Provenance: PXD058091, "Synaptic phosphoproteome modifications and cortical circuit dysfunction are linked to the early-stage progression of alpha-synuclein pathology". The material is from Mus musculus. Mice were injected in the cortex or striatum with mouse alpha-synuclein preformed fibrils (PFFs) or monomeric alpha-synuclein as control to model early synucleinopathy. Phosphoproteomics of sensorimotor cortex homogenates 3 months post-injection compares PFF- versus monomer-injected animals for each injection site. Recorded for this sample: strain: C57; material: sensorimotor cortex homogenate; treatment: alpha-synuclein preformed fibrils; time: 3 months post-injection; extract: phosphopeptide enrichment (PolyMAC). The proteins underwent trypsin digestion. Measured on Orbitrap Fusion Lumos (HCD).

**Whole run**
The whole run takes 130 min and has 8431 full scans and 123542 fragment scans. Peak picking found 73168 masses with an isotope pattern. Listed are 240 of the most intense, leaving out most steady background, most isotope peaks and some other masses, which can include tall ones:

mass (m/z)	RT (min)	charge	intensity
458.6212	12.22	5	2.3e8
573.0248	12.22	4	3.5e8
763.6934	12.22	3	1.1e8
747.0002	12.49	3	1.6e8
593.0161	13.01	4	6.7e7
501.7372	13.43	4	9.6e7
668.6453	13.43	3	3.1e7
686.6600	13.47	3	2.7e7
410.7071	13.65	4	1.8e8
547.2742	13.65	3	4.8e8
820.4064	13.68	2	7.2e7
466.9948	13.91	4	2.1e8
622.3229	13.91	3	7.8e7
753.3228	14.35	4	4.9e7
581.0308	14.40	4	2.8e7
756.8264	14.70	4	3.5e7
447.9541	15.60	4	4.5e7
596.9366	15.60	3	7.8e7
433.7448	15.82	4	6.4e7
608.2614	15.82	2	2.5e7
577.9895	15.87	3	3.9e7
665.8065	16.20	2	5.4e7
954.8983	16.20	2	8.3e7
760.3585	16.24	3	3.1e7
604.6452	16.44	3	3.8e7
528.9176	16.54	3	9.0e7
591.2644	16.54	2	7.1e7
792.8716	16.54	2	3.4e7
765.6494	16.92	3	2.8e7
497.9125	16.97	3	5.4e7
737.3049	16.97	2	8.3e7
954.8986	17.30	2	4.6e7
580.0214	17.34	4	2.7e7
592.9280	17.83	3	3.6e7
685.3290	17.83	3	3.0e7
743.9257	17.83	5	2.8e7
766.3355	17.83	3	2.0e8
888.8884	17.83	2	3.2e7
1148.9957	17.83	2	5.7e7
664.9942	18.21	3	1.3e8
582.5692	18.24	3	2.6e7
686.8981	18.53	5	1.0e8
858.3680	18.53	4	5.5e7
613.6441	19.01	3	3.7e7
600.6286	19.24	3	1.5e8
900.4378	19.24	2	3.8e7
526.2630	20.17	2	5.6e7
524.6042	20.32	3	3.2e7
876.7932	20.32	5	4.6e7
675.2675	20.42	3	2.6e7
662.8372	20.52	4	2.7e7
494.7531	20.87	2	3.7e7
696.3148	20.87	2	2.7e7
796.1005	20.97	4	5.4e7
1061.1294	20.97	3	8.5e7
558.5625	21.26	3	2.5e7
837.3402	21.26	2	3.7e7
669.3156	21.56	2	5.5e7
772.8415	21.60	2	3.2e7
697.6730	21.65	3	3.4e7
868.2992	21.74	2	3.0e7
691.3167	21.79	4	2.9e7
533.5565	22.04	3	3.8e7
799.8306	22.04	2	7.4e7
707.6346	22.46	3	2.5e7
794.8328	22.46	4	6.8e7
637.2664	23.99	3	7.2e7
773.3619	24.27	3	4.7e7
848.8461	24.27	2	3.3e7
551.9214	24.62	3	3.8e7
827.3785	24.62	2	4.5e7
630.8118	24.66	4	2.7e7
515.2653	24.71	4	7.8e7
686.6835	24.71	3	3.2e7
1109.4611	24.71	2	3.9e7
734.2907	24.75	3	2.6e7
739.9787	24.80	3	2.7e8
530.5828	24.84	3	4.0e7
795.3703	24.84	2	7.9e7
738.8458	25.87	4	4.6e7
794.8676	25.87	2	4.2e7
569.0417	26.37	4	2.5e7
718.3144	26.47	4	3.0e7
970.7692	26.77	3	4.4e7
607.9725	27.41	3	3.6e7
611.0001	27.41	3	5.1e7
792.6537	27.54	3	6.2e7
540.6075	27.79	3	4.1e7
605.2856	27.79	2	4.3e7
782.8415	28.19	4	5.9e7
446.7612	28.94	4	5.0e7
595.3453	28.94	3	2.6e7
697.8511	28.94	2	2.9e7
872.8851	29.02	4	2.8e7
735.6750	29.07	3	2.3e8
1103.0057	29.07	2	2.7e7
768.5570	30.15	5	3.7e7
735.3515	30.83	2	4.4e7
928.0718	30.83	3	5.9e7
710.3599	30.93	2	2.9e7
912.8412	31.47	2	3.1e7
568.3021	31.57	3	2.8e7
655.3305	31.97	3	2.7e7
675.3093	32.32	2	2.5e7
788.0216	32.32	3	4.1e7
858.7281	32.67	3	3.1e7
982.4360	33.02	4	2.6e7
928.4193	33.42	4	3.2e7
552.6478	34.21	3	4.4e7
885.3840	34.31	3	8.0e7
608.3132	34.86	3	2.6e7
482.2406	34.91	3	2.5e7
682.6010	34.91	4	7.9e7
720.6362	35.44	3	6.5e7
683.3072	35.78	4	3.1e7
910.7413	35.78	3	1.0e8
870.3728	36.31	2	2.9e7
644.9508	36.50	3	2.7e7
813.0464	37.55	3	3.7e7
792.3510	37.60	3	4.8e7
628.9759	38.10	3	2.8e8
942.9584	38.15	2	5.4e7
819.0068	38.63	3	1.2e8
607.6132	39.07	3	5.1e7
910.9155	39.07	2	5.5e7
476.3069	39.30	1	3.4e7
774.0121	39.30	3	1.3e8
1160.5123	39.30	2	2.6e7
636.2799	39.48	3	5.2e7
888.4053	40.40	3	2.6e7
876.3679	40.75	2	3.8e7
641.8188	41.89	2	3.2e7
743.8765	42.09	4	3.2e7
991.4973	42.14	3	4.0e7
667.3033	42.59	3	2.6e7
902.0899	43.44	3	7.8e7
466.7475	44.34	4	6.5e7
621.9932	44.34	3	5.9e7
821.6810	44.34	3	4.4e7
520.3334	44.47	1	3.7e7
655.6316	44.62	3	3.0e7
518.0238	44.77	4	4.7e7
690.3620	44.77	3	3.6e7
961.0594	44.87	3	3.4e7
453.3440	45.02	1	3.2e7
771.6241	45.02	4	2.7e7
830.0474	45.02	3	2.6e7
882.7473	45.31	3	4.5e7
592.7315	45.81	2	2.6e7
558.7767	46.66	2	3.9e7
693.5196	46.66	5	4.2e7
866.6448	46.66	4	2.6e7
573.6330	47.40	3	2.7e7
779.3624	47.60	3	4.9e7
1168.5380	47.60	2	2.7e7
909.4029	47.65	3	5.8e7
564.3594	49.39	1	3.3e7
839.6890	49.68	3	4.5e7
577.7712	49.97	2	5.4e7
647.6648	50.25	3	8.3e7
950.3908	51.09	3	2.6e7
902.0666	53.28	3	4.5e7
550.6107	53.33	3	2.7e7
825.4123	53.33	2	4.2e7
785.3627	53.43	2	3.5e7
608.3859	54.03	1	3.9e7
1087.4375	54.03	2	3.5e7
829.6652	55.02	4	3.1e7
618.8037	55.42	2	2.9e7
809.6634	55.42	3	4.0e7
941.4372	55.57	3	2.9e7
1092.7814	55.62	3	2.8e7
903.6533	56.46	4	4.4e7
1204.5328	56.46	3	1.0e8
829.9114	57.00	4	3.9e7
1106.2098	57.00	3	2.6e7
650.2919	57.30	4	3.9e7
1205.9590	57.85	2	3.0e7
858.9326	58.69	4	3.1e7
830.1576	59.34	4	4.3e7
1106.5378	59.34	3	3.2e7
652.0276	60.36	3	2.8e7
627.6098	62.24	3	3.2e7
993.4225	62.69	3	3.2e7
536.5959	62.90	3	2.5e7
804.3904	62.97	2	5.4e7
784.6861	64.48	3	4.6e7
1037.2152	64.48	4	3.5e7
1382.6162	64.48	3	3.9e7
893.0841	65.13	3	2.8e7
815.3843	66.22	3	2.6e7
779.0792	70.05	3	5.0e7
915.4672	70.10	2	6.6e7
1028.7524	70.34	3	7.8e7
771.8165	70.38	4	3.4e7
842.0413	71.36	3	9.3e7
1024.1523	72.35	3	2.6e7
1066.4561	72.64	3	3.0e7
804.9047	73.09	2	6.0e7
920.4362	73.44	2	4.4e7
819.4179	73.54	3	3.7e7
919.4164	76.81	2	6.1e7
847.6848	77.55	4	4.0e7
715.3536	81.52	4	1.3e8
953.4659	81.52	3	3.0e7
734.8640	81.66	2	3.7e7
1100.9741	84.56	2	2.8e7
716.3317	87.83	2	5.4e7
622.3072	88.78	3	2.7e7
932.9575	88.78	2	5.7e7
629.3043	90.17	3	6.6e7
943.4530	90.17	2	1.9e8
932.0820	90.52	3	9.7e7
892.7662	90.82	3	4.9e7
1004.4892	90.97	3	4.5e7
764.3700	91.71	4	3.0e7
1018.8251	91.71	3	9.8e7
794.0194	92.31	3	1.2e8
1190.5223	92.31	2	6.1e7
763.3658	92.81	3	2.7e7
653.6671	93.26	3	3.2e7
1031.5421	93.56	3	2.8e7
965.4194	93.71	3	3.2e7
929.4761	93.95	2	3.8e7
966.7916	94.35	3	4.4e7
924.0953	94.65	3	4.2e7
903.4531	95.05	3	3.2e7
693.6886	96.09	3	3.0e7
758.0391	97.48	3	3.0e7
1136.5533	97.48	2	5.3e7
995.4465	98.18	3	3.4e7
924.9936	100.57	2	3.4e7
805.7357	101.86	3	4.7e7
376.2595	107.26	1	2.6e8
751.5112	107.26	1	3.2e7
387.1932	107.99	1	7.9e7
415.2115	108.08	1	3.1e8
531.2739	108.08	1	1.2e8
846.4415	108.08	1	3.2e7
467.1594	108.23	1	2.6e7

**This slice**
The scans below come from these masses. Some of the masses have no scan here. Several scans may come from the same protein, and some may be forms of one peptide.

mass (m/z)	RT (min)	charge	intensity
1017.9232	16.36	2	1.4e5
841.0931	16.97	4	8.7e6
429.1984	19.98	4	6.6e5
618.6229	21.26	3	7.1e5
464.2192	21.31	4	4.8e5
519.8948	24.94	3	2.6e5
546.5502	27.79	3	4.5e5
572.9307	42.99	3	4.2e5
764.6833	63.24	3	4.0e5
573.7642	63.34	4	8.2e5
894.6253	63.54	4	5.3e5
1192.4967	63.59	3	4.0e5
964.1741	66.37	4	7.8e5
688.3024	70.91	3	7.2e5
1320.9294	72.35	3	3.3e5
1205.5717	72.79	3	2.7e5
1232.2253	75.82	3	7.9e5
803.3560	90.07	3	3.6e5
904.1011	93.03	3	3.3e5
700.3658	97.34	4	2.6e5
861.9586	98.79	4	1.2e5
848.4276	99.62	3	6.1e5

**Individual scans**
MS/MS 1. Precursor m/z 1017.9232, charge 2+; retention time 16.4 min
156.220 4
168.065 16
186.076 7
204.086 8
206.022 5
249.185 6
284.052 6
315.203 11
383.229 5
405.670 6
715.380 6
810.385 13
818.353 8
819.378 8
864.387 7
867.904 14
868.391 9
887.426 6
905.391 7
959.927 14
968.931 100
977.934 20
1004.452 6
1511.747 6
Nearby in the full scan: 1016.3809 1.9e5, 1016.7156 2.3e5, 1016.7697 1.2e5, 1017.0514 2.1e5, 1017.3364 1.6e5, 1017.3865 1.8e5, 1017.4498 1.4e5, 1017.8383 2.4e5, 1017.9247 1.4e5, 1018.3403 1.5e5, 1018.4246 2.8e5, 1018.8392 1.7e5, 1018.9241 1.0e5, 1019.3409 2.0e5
Candidate: SDDFKRDS[+79.9663]VSGGGPC[+57.0215]TNR
Chance of being right: 0.90
Source protein: Glutamate receptor ionotropic, NMDA 2B (Grin2b, Q01097)
What each peak is: 968.93 = precursor-H3PO4^2+; 867.90 = y16-H3PO4^2+; 810.39 = y15-H3PO4^2+; 818.35 = y8; 864.39 = b7; 905.39 = y9; 1004.45 = y10

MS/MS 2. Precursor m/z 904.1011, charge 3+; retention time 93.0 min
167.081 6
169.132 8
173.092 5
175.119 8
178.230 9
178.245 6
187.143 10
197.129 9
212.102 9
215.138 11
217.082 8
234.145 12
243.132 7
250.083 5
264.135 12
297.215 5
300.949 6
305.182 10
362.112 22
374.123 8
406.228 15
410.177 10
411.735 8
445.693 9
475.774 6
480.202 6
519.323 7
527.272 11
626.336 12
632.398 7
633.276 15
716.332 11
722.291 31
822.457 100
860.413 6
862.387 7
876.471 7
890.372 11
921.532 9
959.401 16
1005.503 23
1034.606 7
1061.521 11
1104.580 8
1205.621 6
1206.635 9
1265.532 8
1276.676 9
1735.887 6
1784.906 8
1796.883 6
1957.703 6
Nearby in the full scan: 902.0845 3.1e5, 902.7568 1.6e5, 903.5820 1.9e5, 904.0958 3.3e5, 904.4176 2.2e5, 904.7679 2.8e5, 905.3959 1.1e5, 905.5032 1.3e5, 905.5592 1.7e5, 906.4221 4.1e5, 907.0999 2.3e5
Candidate: TLS[+79.9663]LDTRDS[+79.9663]VDLAELVPVVGAHSR
Chance of being right: 0.30
Next best: TLS[+79.9663]LDT[+79.9663]RDSVDLAELVPVVGAHSR 0.20; TLSLDT[+79.9663]RDS[+79.9663]VDLAELVPVVGAHSR 0.15; T[+79.9663]LS[+79.9663]LDTRDSVDLAELVPVVGAHSR 0.10
Source protein: Voltage-dependent T-type calcium channel subunit alpha (Cacna1i, E9Q7P2), if the peptide is right
What each peak is (top candidate): 822.46 = y8; 633.28 = b11-H3PO4^2+; 264.14 = y5^2+; 626.34 = y6; 215.14 = b2; 527.27 = y5; 187.14 = a2; 197.13 = b2-H2O; 921.53 = y9; 411.74 = y8^2+; 175.12 = y1; 1265.53 = b11-H3PO4; 1034.61 = y10

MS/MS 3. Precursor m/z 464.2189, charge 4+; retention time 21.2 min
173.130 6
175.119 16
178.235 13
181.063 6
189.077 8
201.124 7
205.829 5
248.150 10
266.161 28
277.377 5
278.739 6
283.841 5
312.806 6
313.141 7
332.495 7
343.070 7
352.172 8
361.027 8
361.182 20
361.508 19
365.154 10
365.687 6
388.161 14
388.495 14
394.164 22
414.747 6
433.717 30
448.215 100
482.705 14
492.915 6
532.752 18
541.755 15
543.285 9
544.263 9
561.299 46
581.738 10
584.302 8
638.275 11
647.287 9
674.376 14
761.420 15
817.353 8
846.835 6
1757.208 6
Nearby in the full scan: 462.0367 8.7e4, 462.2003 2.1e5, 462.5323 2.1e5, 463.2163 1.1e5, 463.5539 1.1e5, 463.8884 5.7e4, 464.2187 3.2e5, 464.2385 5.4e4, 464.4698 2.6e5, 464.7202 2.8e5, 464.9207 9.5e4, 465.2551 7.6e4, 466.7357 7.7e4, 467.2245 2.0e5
Candidate: HKPPS[+79.9663]AEHESLLSGER
Chance of being right: 0.99
Source protein: Voltage-dependent T-type calcium channel subunit alpha (Cacna1i, E9Q7P2)
What each peak is: 448.22 = y4; 561.30 = y5; 433.72 = b8-H3PO4^2+; 266.16 = b2; 394.16 = b10^3+; 361.18 = y3; 175.12 = y1; 541.76 = b10-H3PO4^2+; 761.42 = y7; 482.71 = b8^2+; 674.38 = y6; 638.28 = b11-H2O^2+; 365.15 = b9^3+; 248.15 = b2-H2O; 581.74 = b10-H2O^2+; 543.29 = y5-H2O; 647.29 = b11^2+; 201.12 = int. SL; 173.13 = int. SL-CO

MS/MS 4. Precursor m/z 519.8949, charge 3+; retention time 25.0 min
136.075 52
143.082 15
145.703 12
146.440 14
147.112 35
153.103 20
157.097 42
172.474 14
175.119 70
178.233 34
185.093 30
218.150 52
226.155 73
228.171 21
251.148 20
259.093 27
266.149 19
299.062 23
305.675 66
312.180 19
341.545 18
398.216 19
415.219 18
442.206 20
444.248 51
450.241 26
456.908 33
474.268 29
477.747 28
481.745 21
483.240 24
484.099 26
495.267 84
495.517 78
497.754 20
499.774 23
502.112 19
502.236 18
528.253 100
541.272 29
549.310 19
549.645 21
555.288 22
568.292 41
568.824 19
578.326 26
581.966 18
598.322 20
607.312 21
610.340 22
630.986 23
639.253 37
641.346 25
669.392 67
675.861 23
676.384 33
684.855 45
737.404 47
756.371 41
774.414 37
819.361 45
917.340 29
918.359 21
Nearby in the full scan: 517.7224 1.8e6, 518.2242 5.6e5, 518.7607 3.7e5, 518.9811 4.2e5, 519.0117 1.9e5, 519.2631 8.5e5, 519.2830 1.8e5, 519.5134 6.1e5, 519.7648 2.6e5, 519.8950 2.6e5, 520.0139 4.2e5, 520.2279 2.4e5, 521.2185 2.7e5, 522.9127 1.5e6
Candidate: RES[+79.9663]SVYDISEHR
Chance of being right: 0.55
Next best: RESS[+79.9663]VYDISEHR 0.40
Source protein: Glutamate receptor ionotropic, NMDA 2B (Grin2b, Q01097)
What each peak is (top candidate): 528.25 = y4; 175.12 = y1; 136.08 = immonium Y; 819.36 = b7-H3PO4; 756.37 = y6; 639.25 = b5; 917.34 = b7; 541.27 = b5-H3PO4; 641.35 = y5; 442.21 = b4-H3PO4; 312.18 = y2

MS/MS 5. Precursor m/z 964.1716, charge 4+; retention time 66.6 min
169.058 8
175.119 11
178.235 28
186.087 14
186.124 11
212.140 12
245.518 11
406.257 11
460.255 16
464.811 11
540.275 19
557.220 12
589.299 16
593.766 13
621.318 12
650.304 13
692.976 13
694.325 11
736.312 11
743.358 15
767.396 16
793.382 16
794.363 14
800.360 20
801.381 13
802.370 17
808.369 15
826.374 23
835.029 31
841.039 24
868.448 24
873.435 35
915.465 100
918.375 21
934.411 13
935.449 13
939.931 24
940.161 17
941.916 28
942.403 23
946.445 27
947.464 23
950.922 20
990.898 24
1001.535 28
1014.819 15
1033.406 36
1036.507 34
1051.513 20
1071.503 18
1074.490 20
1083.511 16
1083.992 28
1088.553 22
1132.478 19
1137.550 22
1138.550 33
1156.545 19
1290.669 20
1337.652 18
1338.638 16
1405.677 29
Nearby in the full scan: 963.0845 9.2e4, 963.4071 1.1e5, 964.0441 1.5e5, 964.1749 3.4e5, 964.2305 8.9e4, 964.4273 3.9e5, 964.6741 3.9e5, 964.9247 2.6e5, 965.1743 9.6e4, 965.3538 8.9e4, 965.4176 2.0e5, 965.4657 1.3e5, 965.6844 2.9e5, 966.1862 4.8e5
Candidate: SDRYSGHDDLIRS[+79.9663]DVSDIS[+79.9663]THTVTYGNIEGNAAK
Chance of being right: 0.35
Next best: SDRYSGHDDLIRS[+79.9663]DVSDIST[+79.9663]HTVTYGNIEGNAAK 0.20; SDRYSGHDDLIRS[+79.9663]DVSDISTHT[+79.9663]VTYGNIEGNAAK 0.10; SDRYSGHDDLIRS[+79.9663]DVS[+79.9663]DISTHTVTYGNIEGNAAK 0.05
Source protein: Glutamate receptor ionotropic, NMDA 2B (Grin2b, Q01097), if the peptide is right
What each peak is (top candidate): 1033.41 = b9; 873.44 = y9; 1036.51 = y10; 990.90 = b17-H2O^2+; 942.40 = b16^2+; 1137.55 = y11; 918.38 = b8; 950.92 = b17-H3PO4^2+; 800.36 = b14-H3PO4^2+; 1337.65 = y13; 589.30 = y6; 460.26 = y5

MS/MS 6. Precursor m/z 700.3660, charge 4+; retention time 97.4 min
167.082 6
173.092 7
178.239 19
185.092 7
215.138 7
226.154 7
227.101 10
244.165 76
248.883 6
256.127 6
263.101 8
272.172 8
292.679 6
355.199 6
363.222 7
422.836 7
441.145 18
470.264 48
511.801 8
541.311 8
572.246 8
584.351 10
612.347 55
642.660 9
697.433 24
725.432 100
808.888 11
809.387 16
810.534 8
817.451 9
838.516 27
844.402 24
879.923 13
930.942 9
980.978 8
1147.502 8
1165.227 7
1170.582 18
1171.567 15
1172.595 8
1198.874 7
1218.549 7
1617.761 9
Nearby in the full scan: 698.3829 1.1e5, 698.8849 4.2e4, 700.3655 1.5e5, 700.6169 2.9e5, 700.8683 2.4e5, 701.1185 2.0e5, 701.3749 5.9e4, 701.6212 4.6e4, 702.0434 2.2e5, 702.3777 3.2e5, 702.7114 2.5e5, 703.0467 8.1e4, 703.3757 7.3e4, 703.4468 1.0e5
Candidate: VRDGIAIITTAASDMLSEHSFIPEPK
Chance of being right: 0.90
Source protein: Glutamate receptor ionotropic, NMDA 2B (Grin2b, Q01097)
What each peak is: 725.43 = b7; 244.17 = y2; 612.35 = b6; 470.26 = y4; 838.52 = b8; 697.43 = a7; 844.40 = y15^2+; 1170.58 = y10; 809.39 = y14^2+ 13C; 879.92 = y16^2+; 808.89 = y14^2+; 227.10 = int. PE; 584.35 = a6; 817.45 = y7; 541.31 = b5; 980.98 = y18^2+; 511.80 = b10-H2O^2+; 363.22 = b7^2+; 215.14 = int. IT; 226.15 = y2-H2O; 173.09 = int. TA; 355.20 = y3-H2O

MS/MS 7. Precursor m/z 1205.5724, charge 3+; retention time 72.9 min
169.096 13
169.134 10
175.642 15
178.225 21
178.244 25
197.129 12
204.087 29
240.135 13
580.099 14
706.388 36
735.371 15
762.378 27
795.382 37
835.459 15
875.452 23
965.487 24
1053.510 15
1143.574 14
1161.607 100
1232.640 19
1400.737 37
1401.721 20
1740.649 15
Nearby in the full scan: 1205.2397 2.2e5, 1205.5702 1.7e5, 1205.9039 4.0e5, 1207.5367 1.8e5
Candidate: KAGNLYDISEDNS[+79.9663]LQELDQPAAPVAVSSNASTTK selected as M+1
Chance of being right: 0.35
Next best: KAGNLYDIS[+79.9663]EDNSLQELDQPAAPVAVSSNASTTK selected as M+1 0.25
Source protein: Glutamate receptor ionotropic, NMDA 2B (Grin2b, Q01097), if the peptide is right
What each peak is (top candidate): 1161.61 = y12; 795.38 = y8; 1400.74 = y15; 762.38 = b7; 965.49 = y10; 875.45 = b8; 1232.64 = y13; 240.14 = b3-NH3; 169.10 = int. PA; 197.13 = int. PV; 169.13 = int. PV-CO

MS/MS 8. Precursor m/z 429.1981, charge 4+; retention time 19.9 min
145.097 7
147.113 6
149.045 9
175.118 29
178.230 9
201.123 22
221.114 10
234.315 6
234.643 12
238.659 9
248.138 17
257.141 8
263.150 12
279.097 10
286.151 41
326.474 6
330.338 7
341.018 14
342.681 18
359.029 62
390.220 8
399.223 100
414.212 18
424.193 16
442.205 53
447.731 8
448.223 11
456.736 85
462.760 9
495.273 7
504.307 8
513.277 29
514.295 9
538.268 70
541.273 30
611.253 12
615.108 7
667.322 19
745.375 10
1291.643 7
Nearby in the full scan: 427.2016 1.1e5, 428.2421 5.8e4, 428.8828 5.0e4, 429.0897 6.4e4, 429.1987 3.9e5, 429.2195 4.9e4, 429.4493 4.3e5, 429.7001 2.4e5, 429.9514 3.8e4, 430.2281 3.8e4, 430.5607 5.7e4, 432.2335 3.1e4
Candidate: RES[+79.9663]SVYDISEHRR
Chance of being right: 0.60
Next best: RESS[+79.9663]VYDISEHRR 0.40
Source protein: Glutamate receptor ionotropic, NMDA 2B (Grin2b, Q01097)
What each peak is (top candidate): 399.22 = y6^2+; 456.74 = y7^2+; 538.27 = y8^2+; 442.21 = b4-H3PO4; 286.15 = b2; 541.27 = b5-H3PO4; 175.12 = y1; 201.12 = int. IS; 667.32 = y5-NH3; 342.68 = y5^2+; 234.64 = y3^2+; 448.22 = y7-NH3^2+; 279.10 = int. YD; 447.73 = y7-H2O^2+; 390.22 = y6-H2O^2+

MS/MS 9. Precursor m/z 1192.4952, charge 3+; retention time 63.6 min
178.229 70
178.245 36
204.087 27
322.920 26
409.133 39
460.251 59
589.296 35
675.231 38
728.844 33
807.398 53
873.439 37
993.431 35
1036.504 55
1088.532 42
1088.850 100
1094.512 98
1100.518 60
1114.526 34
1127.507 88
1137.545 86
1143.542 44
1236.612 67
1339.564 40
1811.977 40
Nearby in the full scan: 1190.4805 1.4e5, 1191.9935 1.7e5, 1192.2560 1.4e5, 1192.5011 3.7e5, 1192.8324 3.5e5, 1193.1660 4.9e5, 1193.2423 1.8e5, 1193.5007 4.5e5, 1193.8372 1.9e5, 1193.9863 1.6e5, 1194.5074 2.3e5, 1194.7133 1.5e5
Candidate: YSGHDDLIRS[+79.9663]DVS[+79.9663]DIS[+79.9663]THTVTYGNIEGNAAK
Chance of being right: 0.25
Next best: YSGHDDLIRS[+79.9663]DVS[+79.9663]DIST[+79.9663]HTVTYGNIEGNAAK 0.15; YSGHDDLIRSDVS[+79.9663]DIS[+79.9663]T[+79.9663]HTVTYGNIEGNAAK 0.15; YSGHDDLIRS[+79.9663]DVSDIS[+79.9663]T[+79.9663]HTVTYGNIEGNAAK 0.15
Source protein: Glutamate receptor ionotropic, NMDA 2B (Grin2b, Q01097), if the peptide is right
What each peak is (top candidate): 1127.51 = y21-H3PO4^2+; 1137.55 = y11; 1236.61 = y12; 460.25 = y5; 1036.50 = y10; 675.23 = b6; 873.44 = y9; 589.30 = y6

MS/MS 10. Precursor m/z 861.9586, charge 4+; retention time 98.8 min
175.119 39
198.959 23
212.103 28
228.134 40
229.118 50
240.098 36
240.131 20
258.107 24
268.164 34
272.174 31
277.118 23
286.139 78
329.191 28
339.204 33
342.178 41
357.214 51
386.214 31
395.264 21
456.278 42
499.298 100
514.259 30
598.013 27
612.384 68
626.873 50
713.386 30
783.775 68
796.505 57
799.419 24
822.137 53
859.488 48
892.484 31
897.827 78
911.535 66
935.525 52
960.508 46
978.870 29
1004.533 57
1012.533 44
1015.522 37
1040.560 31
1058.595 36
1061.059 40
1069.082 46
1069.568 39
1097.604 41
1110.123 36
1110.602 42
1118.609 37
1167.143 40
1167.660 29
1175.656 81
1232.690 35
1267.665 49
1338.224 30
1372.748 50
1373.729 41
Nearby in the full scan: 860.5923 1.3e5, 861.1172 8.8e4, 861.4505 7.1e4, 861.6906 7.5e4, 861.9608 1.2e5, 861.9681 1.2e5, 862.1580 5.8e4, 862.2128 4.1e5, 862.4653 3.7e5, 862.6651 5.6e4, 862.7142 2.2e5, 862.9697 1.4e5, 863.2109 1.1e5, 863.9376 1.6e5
Candidate: LATLGGSQALGLDSEIGNFEVGKEFDALLINPR
Chance of being right: 0.90
Source protein: Guanine deaminase (Gda, Q9R111)
What each peak is: 499.30 = y4; 286.14 = int. GLD; 612.38 = y5; 911.54 = y8; 796.51 = y7; 1372.75 = y12; 1267.67 = b25^2+; 456.28 = b5; 228.13 = int. LGG; 175.12 = y1; 1058.60 = y9; 268.16 = b3-H2O; 386.21 = y3; 272.17 = y2; 799.42 = b9

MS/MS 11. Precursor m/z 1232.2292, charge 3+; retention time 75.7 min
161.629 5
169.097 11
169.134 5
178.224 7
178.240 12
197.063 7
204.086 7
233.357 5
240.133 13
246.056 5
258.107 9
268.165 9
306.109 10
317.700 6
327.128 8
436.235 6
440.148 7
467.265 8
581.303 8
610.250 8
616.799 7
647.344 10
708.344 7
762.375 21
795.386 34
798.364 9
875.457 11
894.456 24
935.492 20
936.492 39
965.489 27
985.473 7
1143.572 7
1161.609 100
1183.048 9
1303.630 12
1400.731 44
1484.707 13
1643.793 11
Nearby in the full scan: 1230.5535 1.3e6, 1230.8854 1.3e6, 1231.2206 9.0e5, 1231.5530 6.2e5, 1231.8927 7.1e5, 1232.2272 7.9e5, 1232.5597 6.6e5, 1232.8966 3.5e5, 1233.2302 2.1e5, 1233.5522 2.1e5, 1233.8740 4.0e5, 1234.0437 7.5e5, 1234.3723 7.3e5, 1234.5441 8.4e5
Candidate: KAGNLYDIS[+79.9663]EDNS[+79.9663]LQELDQPAAPVAVSSNASTTK selected as M+1
Chance of being right: 0.85
Source protein: Glutamate receptor ionotropic, NMDA 2B (Grin2b, Q01097)
What each peak is: 1161.61 = y12; 1400.73 = y15; 795.39 = y8; 965.49 = y10; 894.46 = y9; 762.38 = b7; 240.13 = b3-NH3; 169.10 = int. PA; 875.46 = b8; 1643.79 = y17; 647.34 = b6; 258.11 = int. QE; 268.17 = int. APV; 581.30 = y12^2+; 467.27 = b5-NH3; 1143.57 = y12-H2O; 708.34 = y7; 436.24 = y4

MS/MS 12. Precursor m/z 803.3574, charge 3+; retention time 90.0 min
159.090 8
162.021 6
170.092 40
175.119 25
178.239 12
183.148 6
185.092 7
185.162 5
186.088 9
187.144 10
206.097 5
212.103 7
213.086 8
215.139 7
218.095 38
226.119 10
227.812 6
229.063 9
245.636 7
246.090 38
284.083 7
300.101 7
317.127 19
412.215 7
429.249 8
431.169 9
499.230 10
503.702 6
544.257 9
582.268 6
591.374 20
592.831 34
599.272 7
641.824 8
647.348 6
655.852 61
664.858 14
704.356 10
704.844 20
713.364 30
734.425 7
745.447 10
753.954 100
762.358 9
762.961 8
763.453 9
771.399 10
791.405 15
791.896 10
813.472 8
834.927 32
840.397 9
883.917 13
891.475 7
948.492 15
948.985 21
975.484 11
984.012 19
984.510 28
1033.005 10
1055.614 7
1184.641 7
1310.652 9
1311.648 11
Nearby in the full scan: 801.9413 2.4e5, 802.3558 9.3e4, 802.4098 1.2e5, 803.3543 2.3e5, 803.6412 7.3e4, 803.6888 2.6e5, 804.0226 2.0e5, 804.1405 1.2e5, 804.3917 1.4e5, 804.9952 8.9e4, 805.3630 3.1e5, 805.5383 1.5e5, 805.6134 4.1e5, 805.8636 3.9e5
Candidate: NMANLS[+79.9663]GVN[+0.9840]GSPQS[+79.9663]ALDFIRR
Chance of being right: 0.85
Source protein: Glutamate receptor ionotropic, NMDA 2B (Grin2b, Q01097)
What each peak is: 218.10 = a2; 246.09 = b2; 592.83 = y10-H3PO4^2+; 175.12 = y1; 591.37 = y4; 704.84 = y12-H2O^2+; 317.13 = b3; 664.86 = y12-H3PO4^2+; 883.92 = y16-H3PO4^2+; 1033.01 = y19-H3PO4^2+; 762.36 = y13-H2O^2+; 544.26 = b5; 840.40 = y15-H2O^2+; 431.17 = b4; 229.06 = b2-NH3; 641.82 = y10^2+; 1184.64 = y10-H3PO4; 300.10 = b3-NH3

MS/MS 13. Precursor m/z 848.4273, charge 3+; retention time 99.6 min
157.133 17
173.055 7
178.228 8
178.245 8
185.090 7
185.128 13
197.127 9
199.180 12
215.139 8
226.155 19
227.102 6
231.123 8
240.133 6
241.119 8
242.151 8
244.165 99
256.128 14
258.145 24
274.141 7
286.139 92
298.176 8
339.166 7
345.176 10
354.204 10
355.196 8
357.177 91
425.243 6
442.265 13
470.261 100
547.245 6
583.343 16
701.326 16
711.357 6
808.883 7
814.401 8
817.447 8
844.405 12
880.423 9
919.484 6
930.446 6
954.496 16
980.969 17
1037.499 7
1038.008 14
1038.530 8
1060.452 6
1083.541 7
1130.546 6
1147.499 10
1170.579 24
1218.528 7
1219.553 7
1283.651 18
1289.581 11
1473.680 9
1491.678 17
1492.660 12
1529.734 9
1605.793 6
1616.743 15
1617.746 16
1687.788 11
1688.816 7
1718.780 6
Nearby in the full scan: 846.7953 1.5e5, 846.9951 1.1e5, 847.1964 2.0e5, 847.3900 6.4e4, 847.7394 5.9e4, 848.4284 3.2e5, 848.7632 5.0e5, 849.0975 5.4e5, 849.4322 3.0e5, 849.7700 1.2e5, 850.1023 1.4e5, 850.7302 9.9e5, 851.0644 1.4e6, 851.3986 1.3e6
Against scan 6, this peptide measures about 255.17 Da lighter. Shared peaks include that scan's y2, y7, y10, y14^2+ and y15^2+. Shifted by that mass: that scan's b5 to 286.14 (b3 here), b6 to 357.18 (b4 here), b7 to 470.26 (b5 here), b8 to 583.34 (b6 here).
Candidate: DGIAIITTAASDMLSEHSFIPEPK
Chance of being right: 0.99
Source protein: Glutamate receptor ionotropic, NMDA 2B (Grin2b, Q01097)
What each peak is: 470.26 = b5; 244.17 = y2; 286.14 = b3; 357.18 = b4; 258.15 = a3; 1170.58 = y10; 226.16 = y2-H2O; 1283.65 = y11; 157.13 = int. IA-CO; 980.97 = b19^2+; 1617.75 = y14 13C; 954.50 = y8; 583.34 = b6; 1616.74 = y14; 256.13 = int. TTA-H2O; 1038.01 = b20^2+ 13C; 185.13 = int. IA; 442.27 = a5; 844.41 = y15^2+; 1687.79 = y15; 345.18 = int. TTAA; 1529.73 = y13; 197.13 = int. IT-H2O; 242.15 = int. GIA; 215.14 = int. IT; 817.45 = y7; 355.20 = y3-H2O; 1037.50 = b20^2+; 1083.54 = y9; 274.14 = int. TTA; 339.17 = b4-H2O; 173.06 = b2; 808.88 = y14^2+; 930.45 = y17^2+; 227.10 = int. PE

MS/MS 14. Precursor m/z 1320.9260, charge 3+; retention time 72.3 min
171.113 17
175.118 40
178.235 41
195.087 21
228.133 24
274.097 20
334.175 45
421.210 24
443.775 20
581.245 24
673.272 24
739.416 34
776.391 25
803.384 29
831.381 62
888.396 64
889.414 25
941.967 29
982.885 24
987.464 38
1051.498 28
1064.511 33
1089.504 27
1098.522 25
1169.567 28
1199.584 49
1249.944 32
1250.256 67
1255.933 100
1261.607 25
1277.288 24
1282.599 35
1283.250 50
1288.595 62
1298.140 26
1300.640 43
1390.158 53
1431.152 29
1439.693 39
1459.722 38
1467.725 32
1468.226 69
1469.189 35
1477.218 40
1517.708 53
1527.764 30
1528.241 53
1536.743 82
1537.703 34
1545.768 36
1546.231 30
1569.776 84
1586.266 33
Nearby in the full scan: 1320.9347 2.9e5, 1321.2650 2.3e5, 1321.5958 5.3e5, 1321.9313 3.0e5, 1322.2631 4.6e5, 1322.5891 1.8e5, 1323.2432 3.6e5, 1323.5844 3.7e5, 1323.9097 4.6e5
Candidate: GIYSC[+57.0215]IHGVAIEERQS[+79.9663]VMNS[+79.9663]PTATMNNTHSNILR
Chance of being right: 0.85
Source protein: Glutamate receptor ionotropic, NMDA 2B (Grin2b, Q01097)
What each peak is: 1569.78 = y14; 888.40 = b8; 831.38 = b7; 1199.58 = y10; 334.18 = b3; 1300.64 = b12; 175.12 = y1; 987.46 = b9; 1282.60 = b12-H2O; 739.42 = y6; 803.38 = a7; 776.39 = y14-H2O^2+; 228.13 = int. GVA; 421.21 = b4; 581.25 = b5; 171.11 = b2

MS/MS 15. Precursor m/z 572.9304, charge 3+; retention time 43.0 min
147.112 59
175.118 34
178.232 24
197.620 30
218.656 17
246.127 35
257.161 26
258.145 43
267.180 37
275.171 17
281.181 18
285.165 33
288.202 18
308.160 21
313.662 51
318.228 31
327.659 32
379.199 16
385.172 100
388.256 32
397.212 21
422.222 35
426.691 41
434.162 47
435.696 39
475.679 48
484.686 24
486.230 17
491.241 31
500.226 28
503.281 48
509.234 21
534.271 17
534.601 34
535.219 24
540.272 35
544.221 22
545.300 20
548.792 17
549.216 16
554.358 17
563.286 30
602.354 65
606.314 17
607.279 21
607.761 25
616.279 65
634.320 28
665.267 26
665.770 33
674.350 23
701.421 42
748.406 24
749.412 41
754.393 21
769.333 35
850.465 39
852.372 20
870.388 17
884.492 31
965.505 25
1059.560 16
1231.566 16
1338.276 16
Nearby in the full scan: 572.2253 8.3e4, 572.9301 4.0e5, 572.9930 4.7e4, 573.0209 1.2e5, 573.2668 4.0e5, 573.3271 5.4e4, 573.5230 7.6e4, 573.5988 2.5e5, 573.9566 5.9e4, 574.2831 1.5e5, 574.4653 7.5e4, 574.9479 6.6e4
Candidate: RQHS[+79.9663]YDTFVDLQK
Chance of being right: 0.99
Source protein: Glutamate receptor ionotropic, NMDA 2B (Grin2b, Q01097)
What each peak is: 385.17 = b6-H3PO4^2+; 602.35 = y5; 616.28 = b10-H3PO4^2+; 147.11 = y1; 503.28 = y4; 475.68 = b7-H2O^2+; 434.16 = b6^2+; 258.15 = y2-NH3; 749.41 = y6; 850.47 = y7; 435.70 = b7-H3PO4^2+; 246.13 = b4-H3PO4^2+; 422.22 = b3; 540.27 = precursor-H3PO4^3+; 769.33 = b6-H3PO4; 285.17 = b2; 665.77 = b10^2+ 13C; 388.26 = y3; 327.66 = b5-H3PO4^2+; 491.24 = b4-H3PO4; 257.16 = y2-H2O; 665.27 = b10^2+; 607.76 = b9^2+; 965.51 = y8; 484.69 = b7^2+; 509.23 = b8-H3PO4^2+; 275.17 = y2; 870.39 = b7-H3PO4; 1231.57 = b10-H3PO4; 549.22 = b8-H2O^2+

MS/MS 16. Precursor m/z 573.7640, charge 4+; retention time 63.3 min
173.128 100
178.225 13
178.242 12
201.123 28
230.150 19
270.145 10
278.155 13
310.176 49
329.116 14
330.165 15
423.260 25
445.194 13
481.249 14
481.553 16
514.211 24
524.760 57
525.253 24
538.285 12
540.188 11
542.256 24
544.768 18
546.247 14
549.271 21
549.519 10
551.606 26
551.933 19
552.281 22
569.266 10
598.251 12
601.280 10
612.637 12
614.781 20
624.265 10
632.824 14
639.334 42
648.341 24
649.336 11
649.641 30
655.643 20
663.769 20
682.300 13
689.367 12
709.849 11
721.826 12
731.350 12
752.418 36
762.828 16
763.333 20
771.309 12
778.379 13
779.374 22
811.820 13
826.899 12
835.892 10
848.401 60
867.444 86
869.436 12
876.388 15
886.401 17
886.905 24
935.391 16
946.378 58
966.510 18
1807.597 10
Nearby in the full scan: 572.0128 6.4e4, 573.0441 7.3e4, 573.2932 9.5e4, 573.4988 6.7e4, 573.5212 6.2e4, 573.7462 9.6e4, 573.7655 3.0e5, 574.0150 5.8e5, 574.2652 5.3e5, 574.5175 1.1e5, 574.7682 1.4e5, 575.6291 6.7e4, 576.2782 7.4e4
Candidate: TKENS[+79.9663]PHWEHVDLTDIYK
Chance of being right: 0.95
Next best: T[+79.9663]KENSPHWEHVDLTDIYK 0.05
Source protein: Glutamate receptor ionotropic, NMDA 2B (Grin2b, Q01097)
What each peak is (top candidate): 867.44 = y7; 310.18 = y2; 639.33 = y5; 752.42 = y6; 551.61 = y13^3+; 423.26 = y3; 542.26 = b5-H3PO4; 514.21 = b12^3+; 886.91 = b15-H3PO4^2+ 13C; 549.27 = precursor-H3PO4^4+; 663.77 = b10^2+; 614.78 = b10-H3PO4^2+; 230.15 = b2; 966.51 = y8; 886.40 = b15-H3PO4^2+; 935.39 = b15^2+; 330.17 = int. DLT; 546.25 = b9-H3PO4^2+; 778.38 = y12^2+; 445.19 = int. DLTD; 721.83 = b12-H3PO4^2+; 538.29 = y4; 826.90 = y13^2+; 709.85 = y11^2+; 549.52 = precursor-H3PO4^4+ 13C; 569.27 = precursor-H2O^4+

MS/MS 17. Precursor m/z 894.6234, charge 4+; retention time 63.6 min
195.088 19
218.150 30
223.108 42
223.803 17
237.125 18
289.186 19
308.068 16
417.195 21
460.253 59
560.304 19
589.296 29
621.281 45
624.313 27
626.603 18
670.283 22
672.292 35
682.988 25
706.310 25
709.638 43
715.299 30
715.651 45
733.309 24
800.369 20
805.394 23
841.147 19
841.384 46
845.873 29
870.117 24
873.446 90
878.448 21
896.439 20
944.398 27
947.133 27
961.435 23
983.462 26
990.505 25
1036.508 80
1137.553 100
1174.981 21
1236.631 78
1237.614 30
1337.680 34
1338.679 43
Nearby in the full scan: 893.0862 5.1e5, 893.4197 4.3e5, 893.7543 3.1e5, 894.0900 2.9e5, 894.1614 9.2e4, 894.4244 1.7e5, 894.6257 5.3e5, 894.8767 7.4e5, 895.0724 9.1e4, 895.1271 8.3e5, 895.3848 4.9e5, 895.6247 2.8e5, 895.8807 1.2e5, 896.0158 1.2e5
Candidate: YS[+79.9663]GHDDLIRSDVS[+79.9663]DIS[+79.9663]THTVTYGNIEGNAAK
Chance of being right: 0.35
Next best: YS[+79.9663]GHDDLIRSDVSDIS[+79.9663]T[+79.9663]HTVTYGNIEGNAAK 0.15; YSGHDDLIRS[+79.9663]DVS[+79.9663]DIS[+79.9663]THTVTYGNIEGNAAK 0.10; YS[+79.9663]GHDDLIRSDVS[+79.9663]DIST[+79.9663]HTVTYGNIEGNAAK 0.10
Source protein: Glutamate receptor ionotropic, NMDA 2B (Grin2b, Q01097), if the peptide is right
What each peak is (top candidate): 1137.55 = y11; 873.45 = y9; 1036.51 = y10; 1236.63 = y12; 460.25 = y5; 621.28 = b11-H3PO4^2+; 1338.68 = y13 13C; 1337.68 = y13; 218.15 = y2; 589.30 = y6; 870.12 = precursor-H3PO4^4+; 195.09 = int. GH; 289.19 = y3

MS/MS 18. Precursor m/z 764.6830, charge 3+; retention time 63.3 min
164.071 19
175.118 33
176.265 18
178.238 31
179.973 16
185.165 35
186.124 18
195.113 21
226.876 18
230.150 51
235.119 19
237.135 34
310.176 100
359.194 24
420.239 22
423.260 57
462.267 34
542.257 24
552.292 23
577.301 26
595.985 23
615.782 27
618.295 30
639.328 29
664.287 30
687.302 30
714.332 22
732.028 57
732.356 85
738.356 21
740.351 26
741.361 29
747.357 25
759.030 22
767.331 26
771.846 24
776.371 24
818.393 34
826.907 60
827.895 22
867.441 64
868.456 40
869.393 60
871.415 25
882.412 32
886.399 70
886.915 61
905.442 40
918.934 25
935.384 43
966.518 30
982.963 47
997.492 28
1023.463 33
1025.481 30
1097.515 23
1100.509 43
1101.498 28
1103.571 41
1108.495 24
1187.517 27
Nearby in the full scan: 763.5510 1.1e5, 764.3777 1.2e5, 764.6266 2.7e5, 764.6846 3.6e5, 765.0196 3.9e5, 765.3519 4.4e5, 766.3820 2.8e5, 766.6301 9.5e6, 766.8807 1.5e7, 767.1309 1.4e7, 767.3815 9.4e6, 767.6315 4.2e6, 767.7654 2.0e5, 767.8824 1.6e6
Same neutral mass as scan 16, in a different charge state and at about the same time. The peaks in common include scan 16's b2, b15^2+, y2, y3, y5, y7, y8 and y13^2+.
Candidate: TKENS[+79.9663]PHWEHVDLTDIYK
Chance of being right: 0.99
Source protein: Glutamate receptor ionotropic, NMDA 2B (Grin2b, Q01097)
What each peak is: 310.18 = y2; 732.36 = precursor-H3PO4^3+ 13C; 886.40 = b15-H3PO4^2+; 867.44 = y7; 826.91 = y13^2+; 423.26 = y3; 732.03 = precursor-H3PO4^3+; 230.15 = b2; 982.96 = y16-H3PO4^2+; 935.38 = b15^2+; 1103.57 = y9; 818.39 = y13-NH3^2+; 966.52 = y8; 687.30 = int. PHWEH; 639.33 = y5; 359.19 = b3; 542.26 = b5-H3PO4; 776.37 = b7-H3PO4; 552.29 = y9^2+

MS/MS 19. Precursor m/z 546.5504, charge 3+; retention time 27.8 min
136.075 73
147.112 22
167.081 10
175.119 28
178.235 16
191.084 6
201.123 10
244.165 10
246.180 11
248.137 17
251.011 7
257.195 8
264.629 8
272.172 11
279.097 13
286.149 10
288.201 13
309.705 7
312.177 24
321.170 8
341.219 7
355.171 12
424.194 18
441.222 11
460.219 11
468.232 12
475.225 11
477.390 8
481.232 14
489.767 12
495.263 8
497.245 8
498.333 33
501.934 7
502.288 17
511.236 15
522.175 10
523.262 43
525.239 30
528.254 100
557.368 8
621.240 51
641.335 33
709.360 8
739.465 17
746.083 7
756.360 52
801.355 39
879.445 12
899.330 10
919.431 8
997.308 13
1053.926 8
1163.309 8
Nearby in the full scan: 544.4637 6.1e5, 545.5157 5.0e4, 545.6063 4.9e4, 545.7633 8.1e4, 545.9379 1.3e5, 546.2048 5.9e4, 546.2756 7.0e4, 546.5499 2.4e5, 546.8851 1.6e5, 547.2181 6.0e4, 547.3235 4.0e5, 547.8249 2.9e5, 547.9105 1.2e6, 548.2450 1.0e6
Candidate: RES[+79.9663]S[+79.9663]VYDISEHR
Chance of being right: 0.99
Source protein: Glutamate receptor ionotropic, NMDA 2B (Grin2b, Q01097)
What each peak is: 528.25 = y4; 136.08 = immonium Y; 756.36 = y6; 621.24 = b5-H3PO4; 641.34 = y5; 175.12 = y1; 312.18 = y2; 424.19 = y3-NH3; 997.31 = b7; 279.10 = int. YD; 355.17 = b3-H3PO4; 460.22 = y7^2+; 441.22 = y3; 899.33 = b7-H3PO4; 201.12 = int. IS; 286.15 = b2; 522.18 = b4-H3PO4; 321.17 = y5^2+; 264.63 = y4^2+; 919.43 = y7

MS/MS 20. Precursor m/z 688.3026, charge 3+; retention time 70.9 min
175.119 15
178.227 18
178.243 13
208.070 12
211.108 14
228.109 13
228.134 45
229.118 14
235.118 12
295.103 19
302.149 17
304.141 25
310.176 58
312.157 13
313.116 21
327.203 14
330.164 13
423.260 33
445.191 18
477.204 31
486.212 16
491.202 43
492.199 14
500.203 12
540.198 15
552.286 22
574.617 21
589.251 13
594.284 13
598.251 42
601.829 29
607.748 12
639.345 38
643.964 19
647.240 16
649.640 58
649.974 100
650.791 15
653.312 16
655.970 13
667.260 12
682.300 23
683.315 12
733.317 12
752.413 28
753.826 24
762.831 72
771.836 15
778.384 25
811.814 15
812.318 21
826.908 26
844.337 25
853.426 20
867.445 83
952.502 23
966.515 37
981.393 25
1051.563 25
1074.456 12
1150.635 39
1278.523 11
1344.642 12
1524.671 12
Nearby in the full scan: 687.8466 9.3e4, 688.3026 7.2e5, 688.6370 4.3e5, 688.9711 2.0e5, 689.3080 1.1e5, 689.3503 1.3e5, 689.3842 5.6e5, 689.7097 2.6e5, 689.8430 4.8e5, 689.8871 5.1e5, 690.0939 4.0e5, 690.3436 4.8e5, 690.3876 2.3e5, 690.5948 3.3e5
Compared with scan 16, the neutral mass is about 229.14 Da lighter. Recurring here: that scan's y2, y3, y6, y7, y8, y12^2+ and y13^2+.
Candidate: ENS[+79.9663]PHWEHVDLTDIYK
Chance of being right: 0.99
Source protein: Glutamate receptor ionotropic, NMDA 2B (Grin2b, Q01097)
What each peak is: 867.45 = y7; 310.18 = y2; 966.52 = y8; 423.26 = y3; 752.41 = y6; 826.91 = y13^2+; 778.38 = y12^2+; 682.30 = precursor-H2O^3+; 552.29 = y9^2+; 812.32 = b13-NH3^2+; 313.12 = b3-H3PO4; 445.19 = int. DLTD; 647.24 = b10-H2O^2+; 771.84 = b13-H3PO4^2+; 811.81 = b13-H2O^2+; 312.16 = int. DLT-H2O; 330.16 = int. DLT; 500.20 = b8-H3PO4^2+

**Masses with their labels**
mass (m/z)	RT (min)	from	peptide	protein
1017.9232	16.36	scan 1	SDDFKRDS[+79.9663]VSGGGPC[+57.0215]TNR	Grin2b
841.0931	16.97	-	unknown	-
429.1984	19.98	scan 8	RES[+79.9663]SVYDISEHRR (site uncertain)	Grin2b
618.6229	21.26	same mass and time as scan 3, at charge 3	HKPPS[+79.9663]AEHESLLSGER	Cacna1i
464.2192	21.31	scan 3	HKPPS[+79.9663]AEHESLLSGER	Cacna1i
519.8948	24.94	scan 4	RES[+79.9663]SVYDISEHR (site uncertain)	Grin2b
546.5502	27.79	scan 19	RES[+79.9663]S[+79.9663]VYDISEHR	Grin2b
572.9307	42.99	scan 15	RQHS[+79.9663]YDTFVDLQK	Grin2b
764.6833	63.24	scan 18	TKENS[+79.9663]PHWEHVDLTDIYK	Grin2b
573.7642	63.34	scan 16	TKENS[+79.9663]PHWEHVDLTDIYK (site uncertain)	Grin2b
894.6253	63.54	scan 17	YS[+79.9663]GHDDLIRSDVS[+79.9663]DIS[+79.9663]THTVTYGNIEGNAAK (only a guess)	Grin2b, if the peptide is right
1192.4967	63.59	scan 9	YSGHDDLIRS[+79.9663]DVS[+79.9663]DIS[+79.9663]THTVTYGNIEGNAAK (only a guess)	Grin2b, if the peptide is right
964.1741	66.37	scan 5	SDRYSGHDDLIRS[+79.9663]DVSDIS[+79.9663]THTVTYGNIEGNAAK (only a guess)	Grin2b, if the peptide is right
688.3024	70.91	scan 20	ENS[+79.9663]PHWEHVDLTDIYK	Grin2b
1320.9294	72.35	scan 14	GIYSC[+57.0215]IHGVAIEERQS[+79.9663]VMNS[+79.9663]PTATMNNTHSNILR	Grin2b
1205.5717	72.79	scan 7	KAGNLYDISEDNS[+79.9663]LQELDQPAAPVAVSSNASTTK selected as M+1 (only a guess)	Grin2b, if the peptide is right
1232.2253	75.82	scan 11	KAGNLYDIS[+79.9663]EDNS[+79.9663]LQELDQPAAPVAVSSNASTTK selected as M+1	Grin2b
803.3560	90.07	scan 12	NMANLS[+79.9663]GVN[+0.9840]GSPQS[+79.9663]ALDFIRR	Grin2b
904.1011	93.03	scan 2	TLS[+79.9663]LDTRDS[+79.9663]VDLAELVPVVGAHSR (only a guess)	Cacna1i, if the peptide is right
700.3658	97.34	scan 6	VRDGIAIITTAASDMLSEHSFIPEPK	Grin2b
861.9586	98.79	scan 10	LATLGGSQALGLDSEIGNFEVGKEFDALLINPR	Gda
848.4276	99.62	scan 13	DGIAIITTAASDMLSEHSFIPEPK	Grin2b

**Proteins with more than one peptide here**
- Scans 1, 4, 6, 8, 11, 12, 13, 14, 15, 16, 18, 19 and 20: 11 peptides of Glutamate receptor ionotropic, NMDA 2B (Grin2b, Q01097). These scans cover residues 293-318, 867-900, 907-939, 1139-1156, 1159-1176, 1247-1280 and 1300-1312 of its 1482 residues. Scans 5, 7, 9 and 17 may belong here too.